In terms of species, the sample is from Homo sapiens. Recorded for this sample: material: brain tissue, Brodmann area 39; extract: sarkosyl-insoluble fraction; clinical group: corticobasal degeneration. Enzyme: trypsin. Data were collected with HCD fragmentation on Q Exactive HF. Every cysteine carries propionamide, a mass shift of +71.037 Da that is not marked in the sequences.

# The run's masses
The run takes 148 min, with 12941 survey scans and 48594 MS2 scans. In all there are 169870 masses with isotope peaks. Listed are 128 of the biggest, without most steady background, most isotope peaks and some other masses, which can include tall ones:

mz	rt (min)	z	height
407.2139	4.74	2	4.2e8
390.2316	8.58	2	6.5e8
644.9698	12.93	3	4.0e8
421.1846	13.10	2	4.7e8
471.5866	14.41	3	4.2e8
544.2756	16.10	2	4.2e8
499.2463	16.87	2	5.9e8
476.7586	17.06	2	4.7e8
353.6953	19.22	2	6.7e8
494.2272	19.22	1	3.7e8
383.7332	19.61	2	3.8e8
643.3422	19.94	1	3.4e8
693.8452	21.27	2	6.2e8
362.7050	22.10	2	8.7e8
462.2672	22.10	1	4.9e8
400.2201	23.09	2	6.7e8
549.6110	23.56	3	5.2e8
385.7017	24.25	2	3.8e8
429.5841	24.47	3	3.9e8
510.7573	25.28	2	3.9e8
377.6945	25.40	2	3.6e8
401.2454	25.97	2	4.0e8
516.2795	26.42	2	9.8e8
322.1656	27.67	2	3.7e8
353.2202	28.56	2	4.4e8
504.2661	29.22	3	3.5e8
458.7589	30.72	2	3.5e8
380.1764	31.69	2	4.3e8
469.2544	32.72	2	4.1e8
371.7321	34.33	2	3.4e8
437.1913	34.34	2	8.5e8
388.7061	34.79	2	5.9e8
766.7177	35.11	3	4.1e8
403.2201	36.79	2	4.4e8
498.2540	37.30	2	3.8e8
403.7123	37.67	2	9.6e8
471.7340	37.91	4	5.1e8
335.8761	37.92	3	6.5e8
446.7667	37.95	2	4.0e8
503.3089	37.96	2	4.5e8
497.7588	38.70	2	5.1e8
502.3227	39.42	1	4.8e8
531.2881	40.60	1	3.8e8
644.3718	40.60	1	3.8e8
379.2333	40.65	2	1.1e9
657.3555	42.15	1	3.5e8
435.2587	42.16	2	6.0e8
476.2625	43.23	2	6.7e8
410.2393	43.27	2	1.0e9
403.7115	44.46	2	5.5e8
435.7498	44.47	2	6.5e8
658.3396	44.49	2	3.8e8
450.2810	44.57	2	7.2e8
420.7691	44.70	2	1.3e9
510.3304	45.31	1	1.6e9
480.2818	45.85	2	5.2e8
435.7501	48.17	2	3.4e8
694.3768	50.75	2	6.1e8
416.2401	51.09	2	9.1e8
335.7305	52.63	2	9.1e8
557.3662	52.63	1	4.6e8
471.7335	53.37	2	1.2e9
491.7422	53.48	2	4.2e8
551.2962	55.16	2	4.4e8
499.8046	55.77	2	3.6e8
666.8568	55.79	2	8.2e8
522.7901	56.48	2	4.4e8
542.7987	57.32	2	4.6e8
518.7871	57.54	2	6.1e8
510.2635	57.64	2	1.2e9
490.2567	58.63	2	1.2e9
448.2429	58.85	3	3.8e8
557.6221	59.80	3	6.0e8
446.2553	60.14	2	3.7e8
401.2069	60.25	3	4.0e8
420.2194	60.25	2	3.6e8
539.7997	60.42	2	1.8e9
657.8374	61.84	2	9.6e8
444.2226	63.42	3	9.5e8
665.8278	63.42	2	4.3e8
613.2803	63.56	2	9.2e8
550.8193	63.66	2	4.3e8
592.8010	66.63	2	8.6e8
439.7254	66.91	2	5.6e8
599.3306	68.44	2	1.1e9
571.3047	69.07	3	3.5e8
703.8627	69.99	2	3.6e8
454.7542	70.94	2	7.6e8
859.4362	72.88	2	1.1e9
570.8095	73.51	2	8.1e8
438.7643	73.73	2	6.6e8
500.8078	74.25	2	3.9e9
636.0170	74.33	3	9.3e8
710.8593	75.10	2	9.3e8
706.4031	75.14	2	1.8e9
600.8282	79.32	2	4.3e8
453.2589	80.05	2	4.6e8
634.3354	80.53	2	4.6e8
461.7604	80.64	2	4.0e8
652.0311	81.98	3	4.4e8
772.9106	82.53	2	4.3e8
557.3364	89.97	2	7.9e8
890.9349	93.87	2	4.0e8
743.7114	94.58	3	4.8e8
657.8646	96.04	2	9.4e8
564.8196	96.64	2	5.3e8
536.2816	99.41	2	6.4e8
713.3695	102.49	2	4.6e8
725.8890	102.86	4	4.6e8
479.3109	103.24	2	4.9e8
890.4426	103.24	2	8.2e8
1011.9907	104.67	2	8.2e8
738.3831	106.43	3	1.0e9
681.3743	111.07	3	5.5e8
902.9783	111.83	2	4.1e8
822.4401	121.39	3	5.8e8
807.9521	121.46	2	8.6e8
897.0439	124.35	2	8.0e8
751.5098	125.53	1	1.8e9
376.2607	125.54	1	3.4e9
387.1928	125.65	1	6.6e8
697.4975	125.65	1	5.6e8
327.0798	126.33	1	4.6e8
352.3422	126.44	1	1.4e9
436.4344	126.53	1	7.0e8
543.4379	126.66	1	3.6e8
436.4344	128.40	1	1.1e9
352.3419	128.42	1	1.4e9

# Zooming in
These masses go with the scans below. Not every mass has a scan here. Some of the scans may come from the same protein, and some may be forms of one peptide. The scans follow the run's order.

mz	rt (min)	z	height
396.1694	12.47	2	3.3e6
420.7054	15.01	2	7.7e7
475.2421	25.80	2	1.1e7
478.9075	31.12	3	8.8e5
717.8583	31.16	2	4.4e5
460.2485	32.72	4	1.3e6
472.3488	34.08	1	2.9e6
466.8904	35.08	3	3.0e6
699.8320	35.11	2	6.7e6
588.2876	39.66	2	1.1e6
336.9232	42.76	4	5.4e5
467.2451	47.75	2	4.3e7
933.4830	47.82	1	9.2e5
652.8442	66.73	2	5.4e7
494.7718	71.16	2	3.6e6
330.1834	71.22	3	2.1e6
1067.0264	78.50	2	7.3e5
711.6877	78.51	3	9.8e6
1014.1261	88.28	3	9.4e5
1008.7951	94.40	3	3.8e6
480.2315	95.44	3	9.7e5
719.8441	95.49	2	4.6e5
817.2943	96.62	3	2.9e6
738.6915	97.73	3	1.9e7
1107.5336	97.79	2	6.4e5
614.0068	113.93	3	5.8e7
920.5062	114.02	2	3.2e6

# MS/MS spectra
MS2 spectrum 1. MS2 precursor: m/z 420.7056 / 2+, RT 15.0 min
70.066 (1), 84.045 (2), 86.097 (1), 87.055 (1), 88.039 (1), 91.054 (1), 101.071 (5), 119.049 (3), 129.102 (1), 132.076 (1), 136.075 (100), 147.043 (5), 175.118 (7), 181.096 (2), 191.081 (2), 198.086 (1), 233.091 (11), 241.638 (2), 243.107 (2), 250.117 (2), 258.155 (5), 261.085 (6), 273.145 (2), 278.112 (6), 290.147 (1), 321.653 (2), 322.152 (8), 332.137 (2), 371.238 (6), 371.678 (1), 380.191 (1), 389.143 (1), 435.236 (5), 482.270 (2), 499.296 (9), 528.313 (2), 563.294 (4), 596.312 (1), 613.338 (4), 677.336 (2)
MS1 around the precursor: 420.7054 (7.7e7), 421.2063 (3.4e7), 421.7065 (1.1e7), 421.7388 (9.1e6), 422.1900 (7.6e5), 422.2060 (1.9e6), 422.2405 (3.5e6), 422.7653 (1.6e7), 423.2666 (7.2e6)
Candidate: unassigned

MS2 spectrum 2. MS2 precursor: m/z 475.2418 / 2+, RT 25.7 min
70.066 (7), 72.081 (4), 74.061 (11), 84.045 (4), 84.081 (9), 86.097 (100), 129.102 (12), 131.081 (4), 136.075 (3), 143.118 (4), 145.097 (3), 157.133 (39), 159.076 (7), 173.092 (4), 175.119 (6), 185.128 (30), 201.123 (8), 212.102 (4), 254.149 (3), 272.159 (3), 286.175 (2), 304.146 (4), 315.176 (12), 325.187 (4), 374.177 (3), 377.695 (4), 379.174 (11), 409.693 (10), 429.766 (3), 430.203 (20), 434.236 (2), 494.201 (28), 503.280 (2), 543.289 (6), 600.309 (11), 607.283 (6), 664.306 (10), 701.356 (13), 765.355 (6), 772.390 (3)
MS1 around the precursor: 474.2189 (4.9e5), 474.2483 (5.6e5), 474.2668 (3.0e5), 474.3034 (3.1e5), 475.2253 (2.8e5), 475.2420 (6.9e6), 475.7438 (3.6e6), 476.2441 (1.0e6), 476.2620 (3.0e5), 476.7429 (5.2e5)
Candidate: LATGLDGM[Oxidation]R
Confidence in the match: almost certain
Source protein: Opioid-binding protein/cell adhesion molecule (OPCML, Q14982)
Assigned peaks: imm T = 74.06; imm L/I = 86.10; internal TG-CO = 131.08; internal AT-CO = 145.10; a(2)+ = 157.13; internal TG = 159.08; internal AT = 173.09; y(1)+ = 175.12; b(2)+ = 185.13; internal TGL-H2O = 254.15; internal TGL = 272.16; b(3)+ = 286.18; y(5)++ = 304.15; y(3)-CH4SO+ = 315.18; b(4)-H2O+ = 325.19; y(7)-H2O++ = 374.18; y(3)+ = 379.17; y(8)-H2O++ = 409.69; y(4)-CH4SO+ = 430.20; y(4)+ = 494.20; y(5)-CH4SO+ = 543.29; y(6)-CH4SO+ = 600.31; y(5)+ = 607.28; y(6)+ = 664.31; y(7)-CH4SO+ = 701.36; y(7)+ = 765.36; y(8)-CH4SO+ = 772.39

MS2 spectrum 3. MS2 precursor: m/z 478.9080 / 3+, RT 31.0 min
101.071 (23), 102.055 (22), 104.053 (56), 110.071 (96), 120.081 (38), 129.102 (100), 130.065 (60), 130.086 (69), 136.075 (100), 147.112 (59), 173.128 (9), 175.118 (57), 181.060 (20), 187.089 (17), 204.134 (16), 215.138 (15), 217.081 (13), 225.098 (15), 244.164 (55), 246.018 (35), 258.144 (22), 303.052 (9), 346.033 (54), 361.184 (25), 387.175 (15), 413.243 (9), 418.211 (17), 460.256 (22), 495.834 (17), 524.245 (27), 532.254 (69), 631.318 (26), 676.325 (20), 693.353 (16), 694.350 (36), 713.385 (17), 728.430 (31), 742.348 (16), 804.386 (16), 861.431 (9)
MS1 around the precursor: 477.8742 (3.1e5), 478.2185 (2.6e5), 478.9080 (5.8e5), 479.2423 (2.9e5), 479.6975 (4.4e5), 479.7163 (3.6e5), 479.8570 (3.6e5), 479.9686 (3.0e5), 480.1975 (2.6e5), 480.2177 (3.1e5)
Candidate: KMTVTDQVNCPK
Confidence in the match: almost certain
Source protein: Apolipoprotein D (APOD, P05090)
Assigned peaks: imm Q = 101.07; imm M = 104.05; y(1)-H2O+ = 129.10; y(1)-NH3+ = 130.09; y(1)+ = 147.11; y(2)+ = 244.16; b(3)+ = 361.18; y(3)+ = 418.21; b(4)+ = 460.26; y(4)+ = 532.25; y(5)+ = 631.32; b(6)+ = 676.33; y(6)-NH3+ = 742.35; b(7)+ = 804.39

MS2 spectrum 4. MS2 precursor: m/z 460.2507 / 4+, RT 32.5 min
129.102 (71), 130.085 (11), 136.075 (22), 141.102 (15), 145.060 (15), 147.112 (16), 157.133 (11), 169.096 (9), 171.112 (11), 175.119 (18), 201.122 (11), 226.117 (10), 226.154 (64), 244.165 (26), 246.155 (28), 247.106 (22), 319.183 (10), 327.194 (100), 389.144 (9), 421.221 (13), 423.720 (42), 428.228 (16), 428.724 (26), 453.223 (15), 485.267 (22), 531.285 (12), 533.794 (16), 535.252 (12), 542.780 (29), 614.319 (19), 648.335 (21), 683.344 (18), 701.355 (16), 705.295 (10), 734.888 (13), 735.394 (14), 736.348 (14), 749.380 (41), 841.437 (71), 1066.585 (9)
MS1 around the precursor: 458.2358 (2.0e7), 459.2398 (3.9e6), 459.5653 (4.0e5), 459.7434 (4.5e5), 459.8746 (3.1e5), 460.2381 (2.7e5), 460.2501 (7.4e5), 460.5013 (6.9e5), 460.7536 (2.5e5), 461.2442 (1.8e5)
Candidate: SGPKPFSAPKPQTSPSPK
Confidence in the match: almost certain
Source protein: Adenylyl cyclase-associated protein 1 (CAP1, Q01518)
Assigned peaks: y(1)-H2O+ = 129.10; y(1)-NH3+ = 130.09; b(2)+ = 145.06; y(1)+ = 147.11; y(2)-H2O+ = 226.15; y(2)+ = 244.17; y(8)++ = 421.22; y(9)++ = 485.27; y(10)++ = 533.79; b(6)+ = 614.32; b(7)-H2O+ = 683.34; b(7)+ = 701.36; y(14)++ = 734.89; y(14)++ isotope = 735.39; y(8)+ = 841.44; y(10)+ = 1066.59

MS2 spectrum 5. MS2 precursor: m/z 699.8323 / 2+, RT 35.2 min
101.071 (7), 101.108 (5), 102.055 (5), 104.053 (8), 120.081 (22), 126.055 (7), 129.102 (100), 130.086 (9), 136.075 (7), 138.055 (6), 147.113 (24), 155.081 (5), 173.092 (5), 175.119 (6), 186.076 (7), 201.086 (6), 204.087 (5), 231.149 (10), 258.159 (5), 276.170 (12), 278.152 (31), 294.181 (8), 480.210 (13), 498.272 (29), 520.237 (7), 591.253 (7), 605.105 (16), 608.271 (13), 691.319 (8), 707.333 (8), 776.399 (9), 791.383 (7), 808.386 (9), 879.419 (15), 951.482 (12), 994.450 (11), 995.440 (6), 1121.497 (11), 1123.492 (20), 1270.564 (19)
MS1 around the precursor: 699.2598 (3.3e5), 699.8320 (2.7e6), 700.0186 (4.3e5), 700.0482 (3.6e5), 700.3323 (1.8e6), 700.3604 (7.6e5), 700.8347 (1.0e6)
Candidate: KFEDATVQSDMK
Confidence in the match: almost certain
Source protein: Heat shock-related 70 kDa protein 2 (HSPA2, P54652)
Assigned peaks: imm Q = 101.07; a(1)+ = 101.11; imm E = 102.06; imm M = 104.05; imm F = 120.08; y(1)-H2O+ = 129.10; y(1)-NH3+ = 130.09; y(1)+ = 147.11; internal AT-H2O = 155.08; internal AT = 173.09; b(2)-H2O+ = 258.16; b(2)+ = 276.17; y(2)+ = 278.15; y(4)+ = 480.21; b(4)+ = 520.24; y(5)+ = 608.27; prec-NH3++ = 691.32; y(6)+ = 707.33; b(7)+ = 791.38; y(7)+ = 808.39; y(8)+ = 879.42; y(9)+ = 994.45; b(10)+ = 1121.50; y(10)+ = 1123.49; y(11)+ = 1270.56

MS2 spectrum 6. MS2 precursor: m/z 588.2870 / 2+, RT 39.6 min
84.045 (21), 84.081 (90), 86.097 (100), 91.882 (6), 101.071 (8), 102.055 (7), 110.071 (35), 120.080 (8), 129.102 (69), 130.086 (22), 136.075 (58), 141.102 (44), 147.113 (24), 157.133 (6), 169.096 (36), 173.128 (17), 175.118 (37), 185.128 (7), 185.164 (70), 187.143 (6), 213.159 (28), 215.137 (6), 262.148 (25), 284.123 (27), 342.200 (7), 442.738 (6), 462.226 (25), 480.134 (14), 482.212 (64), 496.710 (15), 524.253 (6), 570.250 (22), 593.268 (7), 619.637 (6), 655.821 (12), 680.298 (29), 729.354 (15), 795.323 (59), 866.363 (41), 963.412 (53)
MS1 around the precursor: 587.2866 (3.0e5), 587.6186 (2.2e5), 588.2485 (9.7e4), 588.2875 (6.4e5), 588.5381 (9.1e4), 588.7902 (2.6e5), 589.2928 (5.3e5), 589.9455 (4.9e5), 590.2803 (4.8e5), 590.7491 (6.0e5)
Candidate: VLPAN[Deamidated]SMAESR
Confidence in the match: almost certain
Source protein: Plasma membrane calcium-transporting ATPase 4 (ATP2B4, P23634)
Assigned peaks: imm E-H2O = 84.05; imm L/I = 86.10; imm E = 102.06; internal PA-CO = 141.10; internal PA = 169.10; y(1)+ = 175.12; a(2)+ = 185.16; b(2)+ = 213.16; y(2)+ = 262.15; internal PAN[Deamidated] = 284.12; y(4)+ = 462.23; y(9)++ = 482.21; y(5)+ = 593.27; y(6)+ = 680.30; y(7)+ = 795.32; y(8)+ = 866.36; y(9)+ = 963.41

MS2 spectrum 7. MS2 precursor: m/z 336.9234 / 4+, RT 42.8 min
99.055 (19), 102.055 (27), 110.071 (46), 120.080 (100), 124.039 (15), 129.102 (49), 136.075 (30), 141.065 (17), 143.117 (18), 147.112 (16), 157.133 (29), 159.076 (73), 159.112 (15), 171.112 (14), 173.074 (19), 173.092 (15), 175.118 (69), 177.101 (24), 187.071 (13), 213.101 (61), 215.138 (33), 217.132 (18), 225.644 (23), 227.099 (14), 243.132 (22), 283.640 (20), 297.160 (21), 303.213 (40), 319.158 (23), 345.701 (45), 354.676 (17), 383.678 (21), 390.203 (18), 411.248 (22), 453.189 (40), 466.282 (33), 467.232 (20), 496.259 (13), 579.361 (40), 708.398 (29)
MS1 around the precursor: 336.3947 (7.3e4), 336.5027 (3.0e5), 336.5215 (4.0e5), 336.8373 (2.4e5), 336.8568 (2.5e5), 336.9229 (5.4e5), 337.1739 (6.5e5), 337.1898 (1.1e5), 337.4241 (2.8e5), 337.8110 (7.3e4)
Candidate: M[Oxidation]VS[Dehydrated]HLAEEFKR
Confidence in the match: more likely than not
Source protein: Heat shock-related 70 kDa protein 2 (HSPA2, P54652), if the peptide is right
Assigned peaks: imm E = 102.06; imm H = 110.07; imm F = 120.08; y(1)+ = 175.12; y(3)-NH3++ = 217.13; y(3)++ = 225.64; b(4)++ = 227.10; b(5)++ = 283.64; y(2)+ = 303.21; b(6)++ = 319.16; b(7)++ = 383.68; y(6)++ = 390.20; b(4)+ = 453.19

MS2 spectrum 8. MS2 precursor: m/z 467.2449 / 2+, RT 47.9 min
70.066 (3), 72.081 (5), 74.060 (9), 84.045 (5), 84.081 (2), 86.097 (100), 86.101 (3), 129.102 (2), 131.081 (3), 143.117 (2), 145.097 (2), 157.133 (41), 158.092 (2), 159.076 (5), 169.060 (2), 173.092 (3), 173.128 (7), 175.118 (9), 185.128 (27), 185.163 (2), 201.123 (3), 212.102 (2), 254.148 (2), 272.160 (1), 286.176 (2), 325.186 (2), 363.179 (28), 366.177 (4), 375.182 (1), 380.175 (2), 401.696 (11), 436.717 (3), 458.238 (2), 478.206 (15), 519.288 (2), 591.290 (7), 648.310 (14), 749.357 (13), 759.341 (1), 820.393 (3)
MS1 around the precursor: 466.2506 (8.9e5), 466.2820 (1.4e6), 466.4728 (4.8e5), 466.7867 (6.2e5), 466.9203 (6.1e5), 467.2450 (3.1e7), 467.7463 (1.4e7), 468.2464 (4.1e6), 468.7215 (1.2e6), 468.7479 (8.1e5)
Against scan 2, this peptide measures about 15.99 Da lighter. The peaks in common include that scan's b(2)+, b(3)+ and y(1)+. Shifted by that mass: scan 2's y(3)+ to 363.18, y(4)+ to 478.21, y(5)+ to 591.29, y(6)+ to 648.31, y(7)+ to 749.36.
Candidate: LATGLDGMR
Confidence in the match: almost certain
Source protein: Opioid-binding protein/cell adhesion molecule (OPCML, Q14982)
Assigned peaks: imm T = 74.06; imm L/I = 86.10; internal TG-CO = 131.08; internal AT-CO = 145.10; a(2)+ = 157.13; y(1)-NH3+ = 158.09; internal TG = 159.08; internal AT = 173.09; y(1)+ = 175.12; b(2)+ = 185.13; internal TGL-H2O = 254.15; internal TGL = 272.16; b(3)+ = 286.18; b(4)-H2O+ = 325.19; y(3)+ = 363.18; y(7)-H2O++ = 366.18; y(7)++ = 375.18; y(8)-H2O++ = 401.70; prec-H2O++ = 458.24; y(4)+ = 478.21; y(5)+ = 591.29; y(6)+ = 648.31; y(7)+ = 749.36; y(8)+ = 820.39

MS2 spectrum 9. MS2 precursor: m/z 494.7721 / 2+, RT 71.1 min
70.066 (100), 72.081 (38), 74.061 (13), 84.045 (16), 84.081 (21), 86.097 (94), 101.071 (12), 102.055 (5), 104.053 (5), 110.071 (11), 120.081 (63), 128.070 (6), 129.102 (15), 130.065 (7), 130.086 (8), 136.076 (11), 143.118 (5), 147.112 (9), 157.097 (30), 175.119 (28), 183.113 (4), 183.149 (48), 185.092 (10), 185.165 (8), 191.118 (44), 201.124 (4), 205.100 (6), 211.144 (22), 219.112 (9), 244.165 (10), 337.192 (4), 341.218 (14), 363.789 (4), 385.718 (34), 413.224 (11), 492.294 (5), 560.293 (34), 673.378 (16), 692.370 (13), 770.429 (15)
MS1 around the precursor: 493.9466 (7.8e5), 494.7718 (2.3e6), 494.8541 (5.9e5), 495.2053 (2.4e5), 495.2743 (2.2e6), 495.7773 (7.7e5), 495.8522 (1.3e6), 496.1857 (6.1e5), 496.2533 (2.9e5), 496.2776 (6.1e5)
Candidate: AFPLFTHR
Confidence in the match: almost certain
Source protein: Probable aminopeptidase NPEPL1 (NPEPL1, Q8NDH3)
Assigned peaks: imm P = 70.07; imm T = 74.06; imm L/I = 86.10; imm H = 110.07; imm F = 120.08; y(1)+ = 175.12; internal PL-CO = 183.15; a(2)+ = 191.12; internal PL = 211.14; b(2)+ = 219.11; y(5)++ = 337.19; y(6)++ = 385.72; y(3)+ = 413.22; y(4)+ = 560.29; y(5)+ = 673.38; y(6)+ = 770.43

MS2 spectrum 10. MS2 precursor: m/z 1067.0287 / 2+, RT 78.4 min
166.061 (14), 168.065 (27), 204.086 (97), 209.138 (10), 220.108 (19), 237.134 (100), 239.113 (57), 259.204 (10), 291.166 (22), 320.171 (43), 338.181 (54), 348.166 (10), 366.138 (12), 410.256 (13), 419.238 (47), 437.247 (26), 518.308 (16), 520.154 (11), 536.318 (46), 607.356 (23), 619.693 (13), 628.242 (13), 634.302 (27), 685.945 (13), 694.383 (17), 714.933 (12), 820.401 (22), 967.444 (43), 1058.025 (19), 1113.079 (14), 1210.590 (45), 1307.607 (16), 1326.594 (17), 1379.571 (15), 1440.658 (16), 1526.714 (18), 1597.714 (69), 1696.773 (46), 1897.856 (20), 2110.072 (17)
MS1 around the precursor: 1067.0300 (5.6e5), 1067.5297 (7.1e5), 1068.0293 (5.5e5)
Candidate: VHTVVASNN[Deamidated]GSVFSVEVDGSK
Confidence in the match: highly likely
Other candidates: VHTVVASN[Deamidated]NGSVFSVEVDGSK - less likely
These differ only in where the modification sits.
Source protein: Propionyl-CoA carboxylase alpha chain, mitochondrial (PCCA, P05165)
Assigned peaks (top candidate): a(2)+ = 209.14; b(2)+ = 237.13; internal HT = 239.11; y(3)+ = 291.17; b(3)-H2O+ = 320.17; b(3)+ = 338.18; b(4)-H2O+ = 419.24; b(4)+ = 437.25; b(5)-H2O+ = 518.31; b(5)+ = 536.32; b(6)+ = 607.36; y(6)+ = 634.30; b(7)+ = 694.38; y(8)+ = 820.40; prec-H2O++ = 1058.03; y(12)+ = 1210.59; y(13)-H2O+ = 1307.61; y(15)+ = 1526.71; y(16)+ = 1597.71; y(17)+ = 1696.77

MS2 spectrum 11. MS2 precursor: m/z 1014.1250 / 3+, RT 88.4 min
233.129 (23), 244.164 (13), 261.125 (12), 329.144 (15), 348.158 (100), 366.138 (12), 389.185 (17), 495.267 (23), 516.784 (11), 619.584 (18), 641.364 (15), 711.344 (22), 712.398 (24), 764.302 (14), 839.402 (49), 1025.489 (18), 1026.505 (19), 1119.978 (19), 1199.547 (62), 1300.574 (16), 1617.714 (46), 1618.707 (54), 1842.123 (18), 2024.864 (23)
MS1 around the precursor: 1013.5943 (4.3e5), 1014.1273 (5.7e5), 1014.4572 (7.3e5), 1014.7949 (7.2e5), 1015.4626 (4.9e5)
Candidate: SIM[Oxidation]IQNVDVYDEGPYTCSVQTDNHPK
Confidence in the match: highly likely
Source protein: Opioid-binding protein/cell adhesion molecule (OPCML, Q14982)
Assigned peaks: internal IM[Oxidation]-CO = 233.13; y(2)+ = 244.16; internal IM[Oxidation] = 261.13; internal NVD = 329.14; b(3)+ = 348.16; internal M[Oxidation]IQ = 389.19; y(4)+ = 495.27; y(6)+ = 711.34; y(7)+ = 839.40; y(9)+ = 1025.49; y(19)++ = 1119.98; y(10)+ = 1199.55; y(11)+ = 1300.57; y(14)+ = 1617.71; y(14)+ isotope = 1618.71; y(17)+ = 2024.86

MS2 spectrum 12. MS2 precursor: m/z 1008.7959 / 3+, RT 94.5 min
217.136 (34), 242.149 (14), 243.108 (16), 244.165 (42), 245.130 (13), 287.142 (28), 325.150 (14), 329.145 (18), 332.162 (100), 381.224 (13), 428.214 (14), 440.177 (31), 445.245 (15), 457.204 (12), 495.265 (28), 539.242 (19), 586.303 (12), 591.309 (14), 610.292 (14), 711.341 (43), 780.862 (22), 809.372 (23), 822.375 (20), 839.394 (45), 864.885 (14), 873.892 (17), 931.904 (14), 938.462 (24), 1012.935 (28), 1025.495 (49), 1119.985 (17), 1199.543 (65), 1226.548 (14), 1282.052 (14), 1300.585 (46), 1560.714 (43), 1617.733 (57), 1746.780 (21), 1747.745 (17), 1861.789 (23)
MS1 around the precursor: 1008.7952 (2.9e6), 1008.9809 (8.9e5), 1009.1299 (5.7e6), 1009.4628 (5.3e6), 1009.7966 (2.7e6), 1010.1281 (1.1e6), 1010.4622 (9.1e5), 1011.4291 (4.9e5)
Relative to scan 11, this peptide measures about 15.99 Da lighter. Shared peaks include scan 11's y(4)+, y(6)+, y(7)+, y(9)+, y(10)+, y(11)+, y(14)+ and y(19)++. Moved by the same mass: scan 11's b(3)+ to 332.16.
Candidate: SIMIQNVDVYDEGPYTCSVQTDNHPK
Confidence in the match: almost certain
Source protein: Opioid-binding protein/cell adhesion molecule (OPCML, Q14982)
Assigned peaks: internal IM-CO = 217.14; internal IQ = 242.15; internal QN = 243.11; y(2)+ = 244.17; internal IM = 245.13; internal NVD = 329.15; b(3)+ = 332.16; y(3)+ = 381.22; internal NVDV = 428.21; b(4)+ = 445.25; internal QNVD = 457.20; y(4)+ = 495.27; y(5)+ = 610.29; y(6)+ = 711.34; y(13)++ = 780.86; y(14)++ = 809.37; y(7)-NH3+ = 822.38; y(7)+ = 839.39; y(15)-H2O++ = 864.89; y(15)++ = 873.89; y(8)+ = 938.46; y(17)++ = 1012.94; y(9)+ = 1025.50; y(19)++ = 1119.99; y(10)+ = 1199.54; y(21)++ = 1226.55; y(22)-NH3++ = 1282.05; y(11)+ = 1300.59; y(13)+ = 1560.71; y(14)+ = 1617.73; y(15)+ = 1746.78; y(16)+ = 1861.79

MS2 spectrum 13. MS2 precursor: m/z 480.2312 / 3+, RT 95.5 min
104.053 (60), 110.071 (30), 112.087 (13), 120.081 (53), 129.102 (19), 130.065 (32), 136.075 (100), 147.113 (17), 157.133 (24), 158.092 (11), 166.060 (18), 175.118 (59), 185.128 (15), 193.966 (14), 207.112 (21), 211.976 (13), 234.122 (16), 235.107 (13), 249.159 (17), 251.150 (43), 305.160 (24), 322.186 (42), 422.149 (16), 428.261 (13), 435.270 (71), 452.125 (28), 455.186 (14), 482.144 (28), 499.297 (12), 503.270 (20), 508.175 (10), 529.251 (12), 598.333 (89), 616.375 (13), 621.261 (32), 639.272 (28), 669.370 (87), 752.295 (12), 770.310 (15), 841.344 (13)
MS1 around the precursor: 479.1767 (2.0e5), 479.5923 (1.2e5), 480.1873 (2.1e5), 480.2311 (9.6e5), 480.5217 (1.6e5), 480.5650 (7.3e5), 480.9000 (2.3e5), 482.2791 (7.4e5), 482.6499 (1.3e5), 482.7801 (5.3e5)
Candidate: IHN[Deamidated]GESMAYLFR
Confidence in the match: highly likely
Source protein: Phosphoribosyl pyrophosphate synthase-associated protein 1 (PRPSAP1, Q14558)
Assigned peaks: imm M = 104.05; imm H = 110.07; imm R-NH3 = 112.09; imm F = 120.08; imm Y = 136.08; y(1)-NH3+ = 158.09; y(1)+ = 175.12; internal AY-CO = 207.11; internal AY = 235.11; b(2)+ = 251.15; y(2)-NH3+ = 305.16; y(2)+ = 322.19; y(3)+ = 435.27; y(4)+ = 598.33; b(6)-H2O+ = 621.26; b(6)+ = 639.27; y(5)+ = 669.37; b(7)-H2O+ = 752.30; b(7)+ = 770.31; b(8)+ = 841.34

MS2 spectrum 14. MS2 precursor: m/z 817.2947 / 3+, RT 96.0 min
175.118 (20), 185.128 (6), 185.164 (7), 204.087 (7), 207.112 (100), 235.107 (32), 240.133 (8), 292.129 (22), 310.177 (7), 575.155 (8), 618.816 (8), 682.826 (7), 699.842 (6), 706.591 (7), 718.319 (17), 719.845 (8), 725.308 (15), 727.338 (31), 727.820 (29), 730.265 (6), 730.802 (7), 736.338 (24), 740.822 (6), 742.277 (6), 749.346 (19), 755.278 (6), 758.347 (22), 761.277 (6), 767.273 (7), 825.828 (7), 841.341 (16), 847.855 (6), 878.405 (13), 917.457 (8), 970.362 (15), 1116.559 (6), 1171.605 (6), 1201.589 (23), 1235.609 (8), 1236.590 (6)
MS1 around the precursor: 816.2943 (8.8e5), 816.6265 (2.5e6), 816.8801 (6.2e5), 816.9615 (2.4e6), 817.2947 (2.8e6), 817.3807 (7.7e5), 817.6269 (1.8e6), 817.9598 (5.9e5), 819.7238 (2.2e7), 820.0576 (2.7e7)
Candidate: no peptide assigned

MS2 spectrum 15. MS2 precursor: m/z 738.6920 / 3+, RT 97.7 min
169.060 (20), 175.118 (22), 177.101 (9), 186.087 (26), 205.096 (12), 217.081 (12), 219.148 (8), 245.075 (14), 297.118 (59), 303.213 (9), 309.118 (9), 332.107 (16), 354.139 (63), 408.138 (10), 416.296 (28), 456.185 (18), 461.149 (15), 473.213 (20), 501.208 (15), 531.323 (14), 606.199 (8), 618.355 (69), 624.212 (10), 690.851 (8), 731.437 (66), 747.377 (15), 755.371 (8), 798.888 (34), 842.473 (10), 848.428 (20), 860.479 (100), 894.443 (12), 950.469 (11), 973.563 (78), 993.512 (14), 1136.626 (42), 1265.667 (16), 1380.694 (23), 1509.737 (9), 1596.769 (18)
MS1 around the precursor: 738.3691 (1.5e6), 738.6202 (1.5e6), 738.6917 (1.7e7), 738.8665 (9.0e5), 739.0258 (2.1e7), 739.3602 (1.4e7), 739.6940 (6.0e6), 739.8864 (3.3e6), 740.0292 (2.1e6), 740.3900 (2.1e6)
Candidate: EGQGFVSEDEYLEISDIKR
Confidence in the match: almost certain
Source protein: Opioid-binding protein/cell adhesion molecule (OPCML, Q14982)
Assigned peaks: b(2)-H2O+ = 169.06; y(1)+ = 175.12; internal GF-CO = 177.10; internal GQ = 186.09; internal GF = 205.10; internal SE = 217.08; internal ED = 245.08; b(3)-H2O+ = 297.12; y(2)+ = 303.21; internal SED = 332.11; b(4)-H2O+ = 354.14; internal DEY = 408.14; y(3)+ = 416.30; internal SEDE = 461.15; b(5)-H2O+ = 501.21; y(4)+ = 531.32; y(5)+ = 618.36; y(11)++ = 690.85; y(6)+ = 731.44; y(12)++ = 755.37; y(13)++ = 798.89; y(7)-H2O+ = 842.47; y(14)++ = 848.43; y(7)+ = 860.48; y(16)++ = 950.47; y(8)+ = 973.56; y(9)+ = 1136.63; y(10)+ = 1265.67; y(11)+ = 1380.69; y(12)+ = 1509.74; y(13)+ = 1596.77

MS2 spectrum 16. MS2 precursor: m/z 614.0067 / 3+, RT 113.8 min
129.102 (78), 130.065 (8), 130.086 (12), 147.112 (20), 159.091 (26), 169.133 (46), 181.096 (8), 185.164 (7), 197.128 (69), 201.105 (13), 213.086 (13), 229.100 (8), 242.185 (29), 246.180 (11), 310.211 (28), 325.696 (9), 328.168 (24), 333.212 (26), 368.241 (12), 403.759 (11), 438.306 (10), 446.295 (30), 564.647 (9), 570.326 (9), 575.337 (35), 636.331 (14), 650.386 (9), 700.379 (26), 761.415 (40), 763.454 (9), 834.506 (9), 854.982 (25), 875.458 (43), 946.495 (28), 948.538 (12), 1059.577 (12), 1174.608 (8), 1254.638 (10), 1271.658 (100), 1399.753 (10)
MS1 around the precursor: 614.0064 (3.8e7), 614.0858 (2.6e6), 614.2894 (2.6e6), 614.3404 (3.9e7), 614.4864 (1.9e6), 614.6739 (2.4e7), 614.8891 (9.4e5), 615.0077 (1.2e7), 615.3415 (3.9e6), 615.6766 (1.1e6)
Candidate: MPVIKPDIANWELSVK
Confidence in the match: almost certain
Source protein: Propionyl-CoA carboxylase alpha chain, mitochondrial (PCCA, P05165)
Assigned peaks: y(1)-H2O+ = 129.10; y(1)-NH3+ = 130.09; y(1)+ = 147.11; imm W = 159.09; internal PV-CO = 169.13; internal PV = 197.13; a(2)+ = 201.11; internal PD = 213.09; b(2)+ = 229.10; internal IK = 242.19; y(2)+ = 246.18; internal PVI = 310.21; b(3)+ = 328.17; y(3)+ = 333.21; internal PVIK = 438.31; y(4)+ = 446.30; y(15)+++ = 570.33; y(5)+ = 575.34; y(11)++ = 636.33; internal PVIKPD = 650.39; y(12)++ = 700.38; y(6)+ = 761.42; y(15)++ = 854.98; y(7)+ = 875.46; y(8)+ = 946.50; y(9)+ = 1059.58; y(10)+ = 1174.61; y(11)-NH3+ = 1254.64; y(11)+ = 1271.66; y(12)+ = 1399.75

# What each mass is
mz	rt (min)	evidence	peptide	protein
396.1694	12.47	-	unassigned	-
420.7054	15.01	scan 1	unassigned	-
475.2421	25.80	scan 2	LATGLDGM[Oxidation]R	OPCML
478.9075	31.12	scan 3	KMTVTDQVNCPK	APOD
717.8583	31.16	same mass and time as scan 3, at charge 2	KMTVTDQVNCPK	APOD
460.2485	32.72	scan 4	SGPKPFSAPKPQTSPSPK	CAP1
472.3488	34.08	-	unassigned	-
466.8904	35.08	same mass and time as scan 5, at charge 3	KFEDATVQSDMK	HSPA2
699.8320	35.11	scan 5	KFEDATVQSDMK	HSPA2
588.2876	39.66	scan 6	VLPAN[Deamidated]SMAESR	ATP2B4
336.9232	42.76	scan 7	M[Oxidation]VS[Dehydrated]HLAEEFKR (uncertain)	HSPA2, if the peptide is right
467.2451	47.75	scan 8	LATGLDGMR	OPCML
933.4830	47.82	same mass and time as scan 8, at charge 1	LATGLDGMR	OPCML
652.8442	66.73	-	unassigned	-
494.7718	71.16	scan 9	AFPLFTHR	NPEPL1
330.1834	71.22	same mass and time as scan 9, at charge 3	AFPLFTHR	NPEPL1
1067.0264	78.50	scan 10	VHTVVASNN[Deamidated]GSVFSVEVDGSK (site uncertain)	PCCA
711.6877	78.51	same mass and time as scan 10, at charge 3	VHTVVASNN[Deamidated]GSVFSVEVDGSK (site uncertain)	PCCA
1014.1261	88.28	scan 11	SIM[Oxidation]IQNVDVYDEGPYTCSVQTDNHPK	OPCML
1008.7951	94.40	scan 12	SIMIQNVDVYDEGPYTCSVQTDNHPK	OPCML
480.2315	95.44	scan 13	IHN[Deamidated]GESMAYLFR	PRPSAP1
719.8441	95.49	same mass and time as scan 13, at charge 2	IHN[Deamidated]GESMAYLFR	PRPSAP1
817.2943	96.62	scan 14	unassigned	-
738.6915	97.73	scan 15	EGQGFVSEDEYLEISDIKR	OPCML
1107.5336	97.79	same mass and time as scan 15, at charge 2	EGQGFVSEDEYLEISDIKR	OPCML
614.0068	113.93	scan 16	MPVIKPDIANWELSVK	PCCA
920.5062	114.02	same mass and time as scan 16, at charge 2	MPVIKPDIANWELSVK	PCCA

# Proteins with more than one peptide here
- Scans 2, 8, 11, 12 and 15: 3 peptides of Opioid-binding protein/cell adhesion molecule (OPCML, Q14982). These scans cover residues 99-124, 176-194 and 263-271 of its 345 residues.
- Scans 10 and 16: 2 peptides of Propionyl-CoA carboxylase alpha chain, mitochondrial (PCCA, P05165). These scans cover residues 549-564 and 569-589 of its 728 residues.